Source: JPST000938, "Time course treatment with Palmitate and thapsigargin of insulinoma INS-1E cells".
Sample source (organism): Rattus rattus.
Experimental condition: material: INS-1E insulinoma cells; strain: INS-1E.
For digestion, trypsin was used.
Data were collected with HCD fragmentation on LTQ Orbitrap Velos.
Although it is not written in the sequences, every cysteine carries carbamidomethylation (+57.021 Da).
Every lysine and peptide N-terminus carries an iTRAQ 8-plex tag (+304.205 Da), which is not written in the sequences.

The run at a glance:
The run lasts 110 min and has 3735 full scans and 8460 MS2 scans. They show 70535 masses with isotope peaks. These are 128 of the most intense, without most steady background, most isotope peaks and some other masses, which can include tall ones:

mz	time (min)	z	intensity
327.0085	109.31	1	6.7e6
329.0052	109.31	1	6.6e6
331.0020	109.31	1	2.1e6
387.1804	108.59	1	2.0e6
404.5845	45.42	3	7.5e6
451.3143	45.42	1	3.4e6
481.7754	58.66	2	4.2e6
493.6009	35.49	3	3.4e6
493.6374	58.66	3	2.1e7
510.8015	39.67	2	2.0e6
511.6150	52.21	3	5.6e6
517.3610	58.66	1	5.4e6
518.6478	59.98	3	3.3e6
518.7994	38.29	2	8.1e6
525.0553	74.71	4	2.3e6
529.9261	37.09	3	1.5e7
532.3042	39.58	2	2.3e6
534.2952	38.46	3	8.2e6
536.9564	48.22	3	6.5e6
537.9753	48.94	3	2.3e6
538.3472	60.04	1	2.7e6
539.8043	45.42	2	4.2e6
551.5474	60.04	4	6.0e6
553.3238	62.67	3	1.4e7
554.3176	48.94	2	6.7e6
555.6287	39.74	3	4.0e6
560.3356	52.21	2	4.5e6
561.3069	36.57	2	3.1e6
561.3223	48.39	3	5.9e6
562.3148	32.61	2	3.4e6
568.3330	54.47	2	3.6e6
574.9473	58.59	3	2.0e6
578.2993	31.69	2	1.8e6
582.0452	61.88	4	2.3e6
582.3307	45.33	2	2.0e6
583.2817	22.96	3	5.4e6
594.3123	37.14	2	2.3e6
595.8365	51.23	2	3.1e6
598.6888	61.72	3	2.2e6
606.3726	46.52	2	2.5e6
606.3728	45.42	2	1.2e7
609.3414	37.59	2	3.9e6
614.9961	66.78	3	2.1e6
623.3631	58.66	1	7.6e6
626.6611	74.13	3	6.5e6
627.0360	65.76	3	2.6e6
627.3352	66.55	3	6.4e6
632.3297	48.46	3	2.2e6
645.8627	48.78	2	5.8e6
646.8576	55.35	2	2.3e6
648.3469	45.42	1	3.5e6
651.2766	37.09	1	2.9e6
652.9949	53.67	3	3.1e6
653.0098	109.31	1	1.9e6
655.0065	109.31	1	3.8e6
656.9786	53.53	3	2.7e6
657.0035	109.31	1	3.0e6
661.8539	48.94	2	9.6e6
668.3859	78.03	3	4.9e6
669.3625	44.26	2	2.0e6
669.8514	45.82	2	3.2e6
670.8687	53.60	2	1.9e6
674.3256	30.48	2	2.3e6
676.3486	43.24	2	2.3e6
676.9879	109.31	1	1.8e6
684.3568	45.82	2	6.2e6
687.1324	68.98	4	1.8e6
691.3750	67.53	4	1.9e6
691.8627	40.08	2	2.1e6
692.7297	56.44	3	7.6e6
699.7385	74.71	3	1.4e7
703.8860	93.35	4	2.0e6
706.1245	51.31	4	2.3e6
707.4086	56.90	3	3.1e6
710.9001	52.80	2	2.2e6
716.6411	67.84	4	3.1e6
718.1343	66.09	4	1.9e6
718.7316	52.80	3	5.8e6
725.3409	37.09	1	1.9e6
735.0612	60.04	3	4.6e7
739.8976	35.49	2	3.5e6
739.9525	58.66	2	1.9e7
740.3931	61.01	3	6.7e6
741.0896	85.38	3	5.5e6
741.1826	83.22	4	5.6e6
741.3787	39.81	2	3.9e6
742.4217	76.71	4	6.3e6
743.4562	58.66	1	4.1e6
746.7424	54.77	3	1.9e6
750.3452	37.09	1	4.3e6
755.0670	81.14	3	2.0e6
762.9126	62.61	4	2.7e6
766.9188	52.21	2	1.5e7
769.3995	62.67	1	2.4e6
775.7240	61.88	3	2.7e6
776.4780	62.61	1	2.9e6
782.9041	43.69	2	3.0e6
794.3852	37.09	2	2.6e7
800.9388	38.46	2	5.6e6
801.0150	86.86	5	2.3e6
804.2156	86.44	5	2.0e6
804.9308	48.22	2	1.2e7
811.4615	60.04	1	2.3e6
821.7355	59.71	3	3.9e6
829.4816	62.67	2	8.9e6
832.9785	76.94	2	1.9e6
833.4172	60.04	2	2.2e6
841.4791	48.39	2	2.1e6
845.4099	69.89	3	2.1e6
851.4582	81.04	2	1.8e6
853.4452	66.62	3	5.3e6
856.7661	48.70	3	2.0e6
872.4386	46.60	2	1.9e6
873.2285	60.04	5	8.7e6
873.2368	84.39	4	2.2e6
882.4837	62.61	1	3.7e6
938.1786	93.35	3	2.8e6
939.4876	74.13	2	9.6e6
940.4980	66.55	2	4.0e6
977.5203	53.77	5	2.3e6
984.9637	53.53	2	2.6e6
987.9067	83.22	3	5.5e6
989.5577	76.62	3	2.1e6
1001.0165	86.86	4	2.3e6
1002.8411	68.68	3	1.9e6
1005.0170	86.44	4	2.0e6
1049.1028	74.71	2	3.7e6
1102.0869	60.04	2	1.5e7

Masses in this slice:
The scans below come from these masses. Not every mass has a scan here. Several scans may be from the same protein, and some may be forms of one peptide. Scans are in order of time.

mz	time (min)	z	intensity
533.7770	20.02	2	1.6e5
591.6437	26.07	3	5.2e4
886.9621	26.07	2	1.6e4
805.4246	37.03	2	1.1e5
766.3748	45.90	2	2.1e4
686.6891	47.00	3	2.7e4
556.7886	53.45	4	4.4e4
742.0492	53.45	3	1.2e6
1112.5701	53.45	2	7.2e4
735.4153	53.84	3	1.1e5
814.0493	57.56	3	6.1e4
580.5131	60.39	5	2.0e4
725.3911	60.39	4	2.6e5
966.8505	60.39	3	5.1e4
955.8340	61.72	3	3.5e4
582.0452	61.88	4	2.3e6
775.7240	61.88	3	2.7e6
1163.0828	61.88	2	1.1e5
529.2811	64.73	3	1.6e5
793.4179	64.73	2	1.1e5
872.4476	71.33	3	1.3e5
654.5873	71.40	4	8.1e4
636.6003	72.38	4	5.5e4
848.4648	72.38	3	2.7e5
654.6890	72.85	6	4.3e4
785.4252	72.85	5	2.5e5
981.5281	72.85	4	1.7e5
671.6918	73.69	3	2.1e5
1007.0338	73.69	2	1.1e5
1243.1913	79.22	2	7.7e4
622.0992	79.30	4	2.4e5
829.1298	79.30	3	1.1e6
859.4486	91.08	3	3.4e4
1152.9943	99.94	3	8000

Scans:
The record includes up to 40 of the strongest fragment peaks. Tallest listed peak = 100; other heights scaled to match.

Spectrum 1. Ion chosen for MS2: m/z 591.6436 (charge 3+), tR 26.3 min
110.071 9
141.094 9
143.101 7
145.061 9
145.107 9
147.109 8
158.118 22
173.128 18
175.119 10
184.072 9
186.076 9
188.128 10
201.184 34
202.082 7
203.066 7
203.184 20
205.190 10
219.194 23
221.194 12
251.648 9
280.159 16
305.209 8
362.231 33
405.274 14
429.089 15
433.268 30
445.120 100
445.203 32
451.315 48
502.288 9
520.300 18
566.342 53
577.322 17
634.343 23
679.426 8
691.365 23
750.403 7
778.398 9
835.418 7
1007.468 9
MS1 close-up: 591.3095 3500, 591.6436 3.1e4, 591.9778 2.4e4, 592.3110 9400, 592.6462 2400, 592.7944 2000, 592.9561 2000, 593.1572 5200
Marked peaks:
y1	451.315
y2	566.342
y3	679.426
b1	362.231
b2	433.268
b3	520.300
b4	577.322
b5	634.343
b6	691.365
b7	778.398
b8	835.418
b10	1007.468
b3-H2O	502.288
a2	405.274
a7	750.403
int SG	145.061
int SGG-H2O	184.072
int SGG	202.082
int DS	203.066
intact tag	305.209
Best match: GASGGGSGGDSLDK
Assignment confidence: near certain
Other candidates: nothing close
From: 4'-phosphopantetheine phosphatase (Pank4, G3V7T3, Rattus norvegicus)

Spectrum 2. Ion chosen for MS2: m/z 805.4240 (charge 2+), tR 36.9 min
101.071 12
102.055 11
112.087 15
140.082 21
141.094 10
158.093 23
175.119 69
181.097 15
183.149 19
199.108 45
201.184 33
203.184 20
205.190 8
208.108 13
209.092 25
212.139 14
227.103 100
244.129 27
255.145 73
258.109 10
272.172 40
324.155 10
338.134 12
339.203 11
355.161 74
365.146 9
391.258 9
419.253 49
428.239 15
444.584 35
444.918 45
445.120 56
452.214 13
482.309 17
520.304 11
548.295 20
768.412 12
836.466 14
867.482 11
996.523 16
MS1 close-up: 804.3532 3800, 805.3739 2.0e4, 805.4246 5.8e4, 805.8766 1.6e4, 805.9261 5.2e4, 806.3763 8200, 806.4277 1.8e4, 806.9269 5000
Marked peaks:
y1	175.119
y2	272.172
y4	482.309
y7	836.466
b1	419.253
b2	548.295
y1-NH3	158.093
y2-NH3	255.145
a1	391.258
a2	520.304
int PEP	324.155
int QPI	339.203
int PEQ	355.161
int PEQP	452.214
imm. Q	101.071
imm. E	102.055
imm. R-NH3	112.087
Best match: NEPEPEQPIPR
Assignment confidence: near certain
Other candidates: nothing close
From: Serine/threonine-protein kinase BRSK2 (Brsk2, D3ZML2, Rattus norvegicus)

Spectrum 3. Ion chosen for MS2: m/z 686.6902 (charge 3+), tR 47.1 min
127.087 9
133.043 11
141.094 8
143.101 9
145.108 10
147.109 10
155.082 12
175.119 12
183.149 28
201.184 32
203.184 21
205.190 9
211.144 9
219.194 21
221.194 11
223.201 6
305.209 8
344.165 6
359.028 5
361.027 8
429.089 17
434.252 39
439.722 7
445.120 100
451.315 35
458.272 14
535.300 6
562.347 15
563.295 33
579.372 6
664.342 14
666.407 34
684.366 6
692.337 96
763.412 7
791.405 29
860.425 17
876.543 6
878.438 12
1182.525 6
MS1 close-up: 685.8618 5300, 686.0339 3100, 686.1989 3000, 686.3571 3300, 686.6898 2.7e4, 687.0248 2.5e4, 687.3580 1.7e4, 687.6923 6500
Marked peaks:
y1	451.315
y2	579.372
y3	666.407
y5	876.543
b1	434.252
b2	563.295
b3	692.337
b4	791.405
b5	878.438
b8	1182.525
y2-NH3	562.347
b5-H2O	860.425
a2	535.300
a3	664.342
a4	763.412
int GP-CO	127.087
int GP	155.082
int PL-CO	183.149
int PL	211.144
imm. C(cam)	133.043
intact tag	305.209
Best match: EEEVSCSGPLSQK
Assignment confidence: near certain
Other candidates: nothing close
From: Anaphase-promoting complex subunit 5 (Anapc5, A1L1K3, Rattus norvegicus)

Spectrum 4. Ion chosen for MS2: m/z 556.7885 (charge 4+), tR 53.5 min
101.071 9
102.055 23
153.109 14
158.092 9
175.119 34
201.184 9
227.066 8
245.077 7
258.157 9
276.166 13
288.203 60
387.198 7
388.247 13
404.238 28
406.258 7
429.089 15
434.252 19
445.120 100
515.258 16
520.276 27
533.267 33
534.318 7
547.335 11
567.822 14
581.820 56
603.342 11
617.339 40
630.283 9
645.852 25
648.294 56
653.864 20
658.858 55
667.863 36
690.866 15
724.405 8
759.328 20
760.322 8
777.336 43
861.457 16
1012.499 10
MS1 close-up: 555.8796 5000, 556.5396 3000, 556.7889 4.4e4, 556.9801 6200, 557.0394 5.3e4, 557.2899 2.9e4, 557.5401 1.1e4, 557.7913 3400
Marked peaks:
y1	175.119
y2	276.166
y4	533.267
y5	648.294
y6	777.336
b1	406.258
b2	534.318
b7^2	581.820
b8^2	617.339
b9^2	667.863
b10^2	724.405
y1-NH3	158.092
y2-H2O	258.157
y3-NH3	387.198
y4-H2O	515.258
y5-H2O	630.283
y6-H2O	759.328
b9-H2O^2	658.858
int ED-H2O	227.066
int ED	245.077
imm. Q	101.071
imm. E	102.055
y6-H2O iso1	760.322
Best match: TQLERTEATLEDEQTR
Assignment confidence: near certain
Other candidates: nothing close
From: Ribosome-binding protein 1 (Rrbp1, F1M853, Rattus norvegicus)

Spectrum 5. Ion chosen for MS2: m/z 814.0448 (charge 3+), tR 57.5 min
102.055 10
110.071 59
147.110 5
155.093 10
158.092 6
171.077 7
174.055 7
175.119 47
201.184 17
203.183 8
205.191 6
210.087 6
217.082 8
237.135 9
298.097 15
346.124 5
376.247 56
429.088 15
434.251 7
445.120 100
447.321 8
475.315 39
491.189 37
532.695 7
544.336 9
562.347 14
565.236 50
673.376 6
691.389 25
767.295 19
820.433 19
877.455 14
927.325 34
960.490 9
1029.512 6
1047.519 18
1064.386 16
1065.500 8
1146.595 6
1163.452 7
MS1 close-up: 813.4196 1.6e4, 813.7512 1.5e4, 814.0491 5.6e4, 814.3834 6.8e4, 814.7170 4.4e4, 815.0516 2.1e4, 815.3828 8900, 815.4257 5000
Marked peaks: no assignments
Best match: no reliable match

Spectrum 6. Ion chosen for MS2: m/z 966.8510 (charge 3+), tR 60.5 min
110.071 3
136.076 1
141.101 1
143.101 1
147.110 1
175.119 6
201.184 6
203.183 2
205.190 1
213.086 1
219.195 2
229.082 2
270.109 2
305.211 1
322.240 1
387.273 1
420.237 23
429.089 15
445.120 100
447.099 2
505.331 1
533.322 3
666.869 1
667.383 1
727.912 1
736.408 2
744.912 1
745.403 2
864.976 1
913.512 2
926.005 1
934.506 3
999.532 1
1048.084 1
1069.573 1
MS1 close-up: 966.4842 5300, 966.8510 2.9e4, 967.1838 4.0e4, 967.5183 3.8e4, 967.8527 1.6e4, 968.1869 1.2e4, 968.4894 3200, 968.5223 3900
Marked peaks:
y1	175.119
y3	387.273
y10^2	666.869
y11^2	744.912
b1	420.237
b2	533.322
b4	745.403
y11-NH3^2	736.408
y15-NH3^2	934.506
a2	505.331
int PDG	270.109
imm. Y	136.076
intact tag	305.211
Best match: DLPDGPDAPIDRQQYLRQEVLR
Assignment confidence: very likely
Other candidates: nothing close
From: Synaptosomal-associated protein 29 (Snap29, F7FPA1, Rattus norvegicus)

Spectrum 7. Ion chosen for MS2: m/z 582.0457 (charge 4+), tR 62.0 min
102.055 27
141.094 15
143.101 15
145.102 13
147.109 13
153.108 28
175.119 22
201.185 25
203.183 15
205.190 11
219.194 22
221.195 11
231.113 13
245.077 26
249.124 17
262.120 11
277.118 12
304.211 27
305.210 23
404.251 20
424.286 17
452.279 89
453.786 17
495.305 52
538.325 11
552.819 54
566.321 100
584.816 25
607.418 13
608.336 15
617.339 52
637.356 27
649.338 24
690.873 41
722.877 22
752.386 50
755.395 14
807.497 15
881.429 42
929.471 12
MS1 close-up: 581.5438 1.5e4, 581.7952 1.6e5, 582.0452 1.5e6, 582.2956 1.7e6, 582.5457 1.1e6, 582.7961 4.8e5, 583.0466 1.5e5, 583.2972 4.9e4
Marked peaks:
y1	175.119
y2	607.418
y2^2	304.211
y4	807.497
y4^2	404.251
y5^2	453.786
y7^2	584.816
y8^2	649.338
y9^2	722.877
b1	452.279
b2	566.321
b3	637.356
b4	752.386
b5	881.429
y7-CH4SO^2	552.819
y8-CH4SO^2	617.339
y9-CH4SO^2	690.873
a1	424.286
a2	538.325
int DE	245.077
int EF-CO	249.124
int EF	277.118
imm. E	102.055
intact tag	305.210
Best match: FNADEFEDM[Oxidation]VAEKR
Assignment confidence: near certain
Other candidates: nothing close
From: Large ribosomal subunit protein uL16 (Rpl10, Q6PDV7, Rattus norvegicus)

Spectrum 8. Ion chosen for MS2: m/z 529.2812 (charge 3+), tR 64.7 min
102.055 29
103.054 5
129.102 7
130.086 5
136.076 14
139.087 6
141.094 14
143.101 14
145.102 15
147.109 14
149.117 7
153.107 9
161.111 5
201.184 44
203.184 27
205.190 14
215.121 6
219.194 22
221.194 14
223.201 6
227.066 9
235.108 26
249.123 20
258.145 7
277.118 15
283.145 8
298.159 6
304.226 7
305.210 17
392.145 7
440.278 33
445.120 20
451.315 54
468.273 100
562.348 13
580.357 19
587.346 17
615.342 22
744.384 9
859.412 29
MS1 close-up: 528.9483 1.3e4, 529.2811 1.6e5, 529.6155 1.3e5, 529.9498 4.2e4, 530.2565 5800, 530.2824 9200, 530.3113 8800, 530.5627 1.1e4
Marked peaks:
y1	451.315
y2	580.357
b1	468.273
b2	615.342
b3	744.384
b4	859.412
y2-H2O	562.348
a1	440.278
a2	587.346
int FE-CO	249.123
int FE	277.118
int FED	392.145
imm. E	102.055
imm. Y	136.076
intact tag	305.210
Best match: YFEDFEK
Assignment confidence: near certain
Other candidates: nothing close
From: DNA polymerase beta (Polb, P06766, Rattus norvegicus)

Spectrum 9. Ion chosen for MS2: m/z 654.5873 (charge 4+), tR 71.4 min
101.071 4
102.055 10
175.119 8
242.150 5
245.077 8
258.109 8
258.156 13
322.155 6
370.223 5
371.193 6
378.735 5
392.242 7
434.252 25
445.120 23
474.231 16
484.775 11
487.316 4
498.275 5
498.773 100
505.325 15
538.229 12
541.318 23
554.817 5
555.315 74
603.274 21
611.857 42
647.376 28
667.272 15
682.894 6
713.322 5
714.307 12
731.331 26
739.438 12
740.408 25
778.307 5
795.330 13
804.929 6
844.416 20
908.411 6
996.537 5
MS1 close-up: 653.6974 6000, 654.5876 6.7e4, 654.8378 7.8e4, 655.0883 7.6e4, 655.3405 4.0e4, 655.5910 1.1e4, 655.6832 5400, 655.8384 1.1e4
Marked peaks:
y1	175.119
y2	322.155
y4	538.229
y5	667.272
y6	795.330
y7	908.411
b1	392.242
b2	505.325
b4	739.438
b4^2	370.223
b5^2	434.252
b6	996.537
b6^2	498.773
b7^2	555.315
b8^2	611.857
b9^2	647.376
b10^2	682.894
b11^2	740.408
b12^2	804.929
y2-CH4SO	258.156
y4-CH4SO	474.231
y5-CH4SO	603.274
y6-CH4SO	731.331
y6-NH3	778.307
y7-CH4SO	844.416
b2-H2O	487.316
int LQ	242.150
int DE	245.077
int QE	258.109
int QEI	371.193
imm. Q	101.071
imm. E	102.055
Best match: SLPHQEILAADEVLQESEM[Oxidation]R
Assignment confidence: near certain
Other candidates: nothing close
From: Zinc finger protein 148 (Znf148, Q62806, Rattus norvegicus)

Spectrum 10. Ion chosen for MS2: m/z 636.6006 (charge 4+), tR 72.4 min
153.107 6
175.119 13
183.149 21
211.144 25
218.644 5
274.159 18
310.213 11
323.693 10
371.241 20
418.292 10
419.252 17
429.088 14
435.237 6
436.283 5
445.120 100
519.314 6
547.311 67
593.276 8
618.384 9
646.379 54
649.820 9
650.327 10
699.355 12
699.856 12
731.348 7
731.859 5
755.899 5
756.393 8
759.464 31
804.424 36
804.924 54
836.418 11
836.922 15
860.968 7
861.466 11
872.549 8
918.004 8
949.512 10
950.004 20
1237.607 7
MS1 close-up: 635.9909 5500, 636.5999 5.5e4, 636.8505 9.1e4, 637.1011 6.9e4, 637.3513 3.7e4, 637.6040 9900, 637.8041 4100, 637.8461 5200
Marked peaks:
y1	175.119
y3	435.237
y12^2	731.348
y14^2	836.418
y16^2	949.512
b1	419.252
b2	547.311
b3	646.379
b4	759.464
b5	872.549
y3-CH4SO	371.241
y12-CH4SO^2	699.355
y14-CH4SO^2	804.424
a2	519.314
a3	618.384
int PLV	310.213
y12-CH4SO^2 iso1	699.856
y12^2 iso1	731.859
y14-CH4SO^2 iso1	804.924
y14^2 iso1	836.922
y16^2 iso1	950.004
Best match: NQVIIPLVLSPDRDEDLM[Oxidation]R
Assignment confidence: very likely
Other candidates: nothing close
From: Mediator of RNA polymerase II transcription subunit 8 (Med8, A0A8I6AU03, Rattus norvegicus)

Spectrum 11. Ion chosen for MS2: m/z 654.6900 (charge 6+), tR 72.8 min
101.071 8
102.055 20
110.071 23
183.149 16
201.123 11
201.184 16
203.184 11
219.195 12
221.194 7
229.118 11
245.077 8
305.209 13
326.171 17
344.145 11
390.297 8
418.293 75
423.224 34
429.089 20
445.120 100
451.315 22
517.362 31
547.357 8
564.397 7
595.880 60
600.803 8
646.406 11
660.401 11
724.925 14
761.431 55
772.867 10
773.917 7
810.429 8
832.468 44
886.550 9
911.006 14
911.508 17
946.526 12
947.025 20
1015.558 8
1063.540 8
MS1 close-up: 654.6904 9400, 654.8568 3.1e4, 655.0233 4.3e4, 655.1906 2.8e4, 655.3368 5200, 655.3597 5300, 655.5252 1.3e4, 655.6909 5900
Marked peaks:
y1	451.315
y2	564.397
y6^2	547.357
y7^2	595.880
y8^2	660.401
y9^2	724.925
y13^2	911.006
y14^2	946.526
b1	418.293
b2	517.362
b3	646.406
b4	761.431
b5	832.468
b6-H2O	911.508
a1	390.297
int VE-CO	201.123
int VE	229.118
int ED	245.077
int PID	326.171
int VED	344.145
int PPID	423.224
imm. Q	101.071
imm. E	102.055
imm. H	110.071
intact tag	305.209
y14^2 iso1	947.025
Best match: IVEDAPPIDLQAEAQHASGEVEEPPRYLLK
Assignment confidence: very likely
Other candidates: nothing close
From: DNA-directed RNA polymerase subunit beta (Polr2b, A6JCV0, Rattus norvegicus)

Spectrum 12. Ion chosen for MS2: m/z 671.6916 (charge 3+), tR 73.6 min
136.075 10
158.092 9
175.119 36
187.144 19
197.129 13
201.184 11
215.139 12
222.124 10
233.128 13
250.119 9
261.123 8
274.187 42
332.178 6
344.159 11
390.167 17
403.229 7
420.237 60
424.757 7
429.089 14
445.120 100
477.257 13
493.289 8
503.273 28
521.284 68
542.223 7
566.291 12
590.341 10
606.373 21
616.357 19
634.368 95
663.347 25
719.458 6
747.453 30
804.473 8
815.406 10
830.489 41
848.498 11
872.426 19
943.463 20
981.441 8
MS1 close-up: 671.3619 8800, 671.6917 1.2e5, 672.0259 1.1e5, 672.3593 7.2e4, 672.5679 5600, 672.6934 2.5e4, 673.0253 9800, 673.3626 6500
Marked peaks:
y1	175.119
y2	274.187
y3	403.229
y4	566.291
y5	663.347
y5^2	332.178
y8	981.441
b1	420.237
b2	521.284
b3	634.368
b4	747.453
b5	848.498
y1-NH3	158.092
b2-H2O	503.273
b3-H2O	616.357
b5-H2O	830.489
a2	493.289
a3	606.373
a4	719.458
int TL-CO	187.144
int TL-H2O	197.129
int TL	215.139
int PY-CO	233.128
int PY	261.123
int PYE	390.167
imm. Y	136.075
Best match: DTLLTLAGCTPYEVR
Assignment confidence: near certain
Other candidates: nothing close
From: Probable E3 ubiquitin-protein ligase IRF2BPL (Irf2bpl, Q5EIC4, Rattus norvegicus)

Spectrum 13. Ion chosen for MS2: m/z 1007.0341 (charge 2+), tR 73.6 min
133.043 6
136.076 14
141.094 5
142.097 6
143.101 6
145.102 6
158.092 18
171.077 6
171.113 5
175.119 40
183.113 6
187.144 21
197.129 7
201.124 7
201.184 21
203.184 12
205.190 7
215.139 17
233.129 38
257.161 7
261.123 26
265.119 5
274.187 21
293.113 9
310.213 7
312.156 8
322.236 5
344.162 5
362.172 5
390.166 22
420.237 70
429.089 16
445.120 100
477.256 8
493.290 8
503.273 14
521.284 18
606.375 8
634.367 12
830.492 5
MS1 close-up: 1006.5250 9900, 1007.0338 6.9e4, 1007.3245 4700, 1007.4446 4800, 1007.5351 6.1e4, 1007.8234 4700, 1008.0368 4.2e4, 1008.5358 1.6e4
Same neutral mass as scan 12, at another charge and at about the same time. Recurring here: that scan's b1, b2, b3, y1 and y2.
Marked peaks:
y1	175.119
y2	274.187
b1	420.237
b2	521.284
b3	634.367
y1-NH3	158.092
y2-NH3	257.161
b2-H2O	503.273
b5-H2O	830.492
a2	493.290
a3	606.375
int TPY-H2O	344.162
int TPY	362.172
int PYE	390.166
imm. C(cam)	133.043
imm. Y	136.076
Best match: DTLLTLAGCTPYEVR
Assignment confidence: very likely
Other candidates: nothing close
From: Probable E3 ubiquitin-protein ligase IRF2BPL (Irf2bpl, Q5EIC4, Rattus norvegicus)

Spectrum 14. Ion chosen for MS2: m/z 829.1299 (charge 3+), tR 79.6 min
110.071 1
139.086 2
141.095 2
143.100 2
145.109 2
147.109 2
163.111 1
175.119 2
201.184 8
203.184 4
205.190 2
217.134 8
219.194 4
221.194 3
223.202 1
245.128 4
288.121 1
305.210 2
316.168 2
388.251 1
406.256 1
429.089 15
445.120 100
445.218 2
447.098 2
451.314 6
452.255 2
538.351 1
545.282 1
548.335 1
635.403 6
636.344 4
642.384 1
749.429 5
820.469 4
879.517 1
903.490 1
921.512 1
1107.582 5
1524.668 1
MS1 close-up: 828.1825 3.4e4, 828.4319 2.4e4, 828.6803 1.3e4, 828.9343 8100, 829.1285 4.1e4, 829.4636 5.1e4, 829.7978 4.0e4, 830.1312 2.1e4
Marked peaks:
y1	451.314
y2	538.351
y3	635.403
y5	879.517
b1	406.256
b3	636.344
b4	749.429
b5	820.469
b6	921.512
b8	1107.582
b6-H2O	903.490
intact tag	305.210
Best match: TTELATADPFALAPFPSK
Assignment confidence: near certain
Other candidates: nothing close
From: RCG55996 (rCG_55996, A6IAZ6, Rattus norvegicus)

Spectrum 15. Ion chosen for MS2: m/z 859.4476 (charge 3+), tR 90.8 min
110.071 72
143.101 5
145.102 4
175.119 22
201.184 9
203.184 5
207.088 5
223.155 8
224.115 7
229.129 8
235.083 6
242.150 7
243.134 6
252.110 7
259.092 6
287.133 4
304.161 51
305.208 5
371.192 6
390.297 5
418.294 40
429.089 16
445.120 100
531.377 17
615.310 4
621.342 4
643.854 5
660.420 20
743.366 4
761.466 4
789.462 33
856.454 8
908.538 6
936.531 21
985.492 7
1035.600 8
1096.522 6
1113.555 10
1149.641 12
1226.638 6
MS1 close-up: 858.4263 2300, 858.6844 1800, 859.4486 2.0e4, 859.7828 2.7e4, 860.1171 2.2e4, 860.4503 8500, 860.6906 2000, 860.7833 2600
Marked peaks:
y1	175.119
y2	304.161
b1	418.294
b2	531.377
b3	660.420
b4	789.462
b5	936.531
b6	1035.600
b7	1149.641
b8^2	643.854
y2-NH3	287.133
y5-CH4SO	615.310
y6-CH4SO	743.366
y7-CH4SO	856.454
y8-CH4SO	985.492
y9-CH4SO	1113.555
y10-CH4SO	1226.638
a1	390.297
a4	761.466
a5	908.538
int NH-CO	224.115
int IQ	242.150
int LE	243.134
int NH	252.110
int EE	259.092
int IQE	371.192
imm. H	110.071
intact tag	305.208
Best match: LLEEFVNHIQELQIM[Oxidation]DER
Assignment confidence: near certain
Other candidates: nothing close
From: Exocyst complex component 5 (Exoc5, P97878, Rattus norvegicus)

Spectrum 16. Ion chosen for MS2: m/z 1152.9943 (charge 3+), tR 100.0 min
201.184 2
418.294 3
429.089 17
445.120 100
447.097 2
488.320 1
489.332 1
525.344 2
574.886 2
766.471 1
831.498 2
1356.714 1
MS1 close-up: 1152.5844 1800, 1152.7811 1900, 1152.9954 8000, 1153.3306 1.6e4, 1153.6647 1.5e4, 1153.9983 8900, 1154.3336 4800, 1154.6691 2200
Marked peaks:
y4	488.320
y7	831.498
y12	1356.714
b1	418.294
b2	489.332
b4^2	525.344
b5^2	574.886
b9^2	766.471
Best match: LAQKVPTANLEDVLPLAEDLTEILSR
Assignment confidence: very likely
Other candidates: nothing close
From: Vitamin D-binding protein (Gc, P04276, Rattus norvegicus)

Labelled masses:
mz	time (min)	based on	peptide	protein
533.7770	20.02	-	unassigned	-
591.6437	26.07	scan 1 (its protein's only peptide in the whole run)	GASGGGSGGDSLDK	Pank4 (rests on one peptide)
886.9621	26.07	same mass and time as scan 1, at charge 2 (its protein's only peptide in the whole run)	GASGGGSGGDSLDK	Pank4 (rests on one peptide)
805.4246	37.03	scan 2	NEPEPEQPIPR	Brsk2
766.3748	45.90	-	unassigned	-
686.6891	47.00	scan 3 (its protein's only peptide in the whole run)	EEEVSCSGPLSQK	Anapc5 (rests on one peptide)
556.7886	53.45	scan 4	TQLERTEATLEDEQTR	Rrbp1
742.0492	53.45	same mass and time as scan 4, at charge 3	TQLERTEATLEDEQTR	Rrbp1
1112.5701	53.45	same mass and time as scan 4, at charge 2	TQLERTEATLEDEQTR	Rrbp1
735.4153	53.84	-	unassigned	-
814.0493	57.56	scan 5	unassigned	-
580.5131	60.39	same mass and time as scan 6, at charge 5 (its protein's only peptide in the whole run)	DLPDGPDAPIDRQQYLRQEVLR	Snap29 (rests on one peptide)
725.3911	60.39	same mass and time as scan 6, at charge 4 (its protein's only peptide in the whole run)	DLPDGPDAPIDRQQYLRQEVLR	Snap29 (rests on one peptide)
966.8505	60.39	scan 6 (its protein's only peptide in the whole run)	DLPDGPDAPIDRQQYLRQEVLR	Snap29 (rests on one peptide)
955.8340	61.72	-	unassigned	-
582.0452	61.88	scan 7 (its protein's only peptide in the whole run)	FNADEFEDM[Oxidation]VAEKR	Rpl10 (rests on one peptide)
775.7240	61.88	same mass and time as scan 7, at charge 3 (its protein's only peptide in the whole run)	FNADEFEDM[Oxidation]VAEKR	Rpl10 (rests on one peptide)
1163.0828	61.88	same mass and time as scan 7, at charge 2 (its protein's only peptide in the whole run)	FNADEFEDM[Oxidation]VAEKR	Rpl10 (rests on one peptide)
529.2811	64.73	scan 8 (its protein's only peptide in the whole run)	YFEDFEK	Polb (rests on one peptide)
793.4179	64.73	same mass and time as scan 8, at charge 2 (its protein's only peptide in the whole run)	YFEDFEK	Polb (rests on one peptide)
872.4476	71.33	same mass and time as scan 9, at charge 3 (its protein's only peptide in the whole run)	SLPHQEILAADEVLQESEM[Oxidation]R	Znf148 (rests on one peptide)
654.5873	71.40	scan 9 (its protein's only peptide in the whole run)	SLPHQEILAADEVLQESEM[Oxidation]R	Znf148 (rests on one peptide)
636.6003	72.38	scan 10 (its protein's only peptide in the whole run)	NQVIIPLVLSPDRDEDLM[Oxidation]R	Med8 (rests on one peptide)
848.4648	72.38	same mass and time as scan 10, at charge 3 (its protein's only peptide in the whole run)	NQVIIPLVLSPDRDEDLM[Oxidation]R	Med8 (rests on one peptide)
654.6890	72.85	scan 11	IVEDAPPIDLQAEAQHASGEVEEPPRYLLK	Polr2b
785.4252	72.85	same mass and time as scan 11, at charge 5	IVEDAPPIDLQAEAQHASGEVEEPPRYLLK	Polr2b
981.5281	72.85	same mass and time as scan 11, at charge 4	IVEDAPPIDLQAEAQHASGEVEEPPRYLLK	Polr2b
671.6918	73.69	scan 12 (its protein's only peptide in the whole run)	DTLLTLAGCTPYEVR	Irf2bpl (rests on one peptide)
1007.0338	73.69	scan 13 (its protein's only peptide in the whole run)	DTLLTLAGCTPYEVR	Irf2bpl (rests on one peptide)
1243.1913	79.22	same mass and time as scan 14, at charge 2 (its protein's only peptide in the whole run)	TTELATADPFALAPFPSK	RCG55996 (A6IAZ6) (rests on one peptide)
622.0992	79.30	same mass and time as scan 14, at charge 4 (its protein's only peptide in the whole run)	TTELATADPFALAPFPSK	RCG55996 (A6IAZ6) (rests on one peptide)
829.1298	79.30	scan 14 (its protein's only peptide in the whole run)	TTELATADPFALAPFPSK	RCG55996 (A6IAZ6) (rests on one peptide)
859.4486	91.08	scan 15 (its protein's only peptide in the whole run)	LLEEFVNHIQELQIM[Oxidation]DER	Exoc5 (rests on one peptide)
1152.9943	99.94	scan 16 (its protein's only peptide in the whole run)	LAQKVPTANLEDVLPLAEDLTEILSR	Gc (rests on one peptide)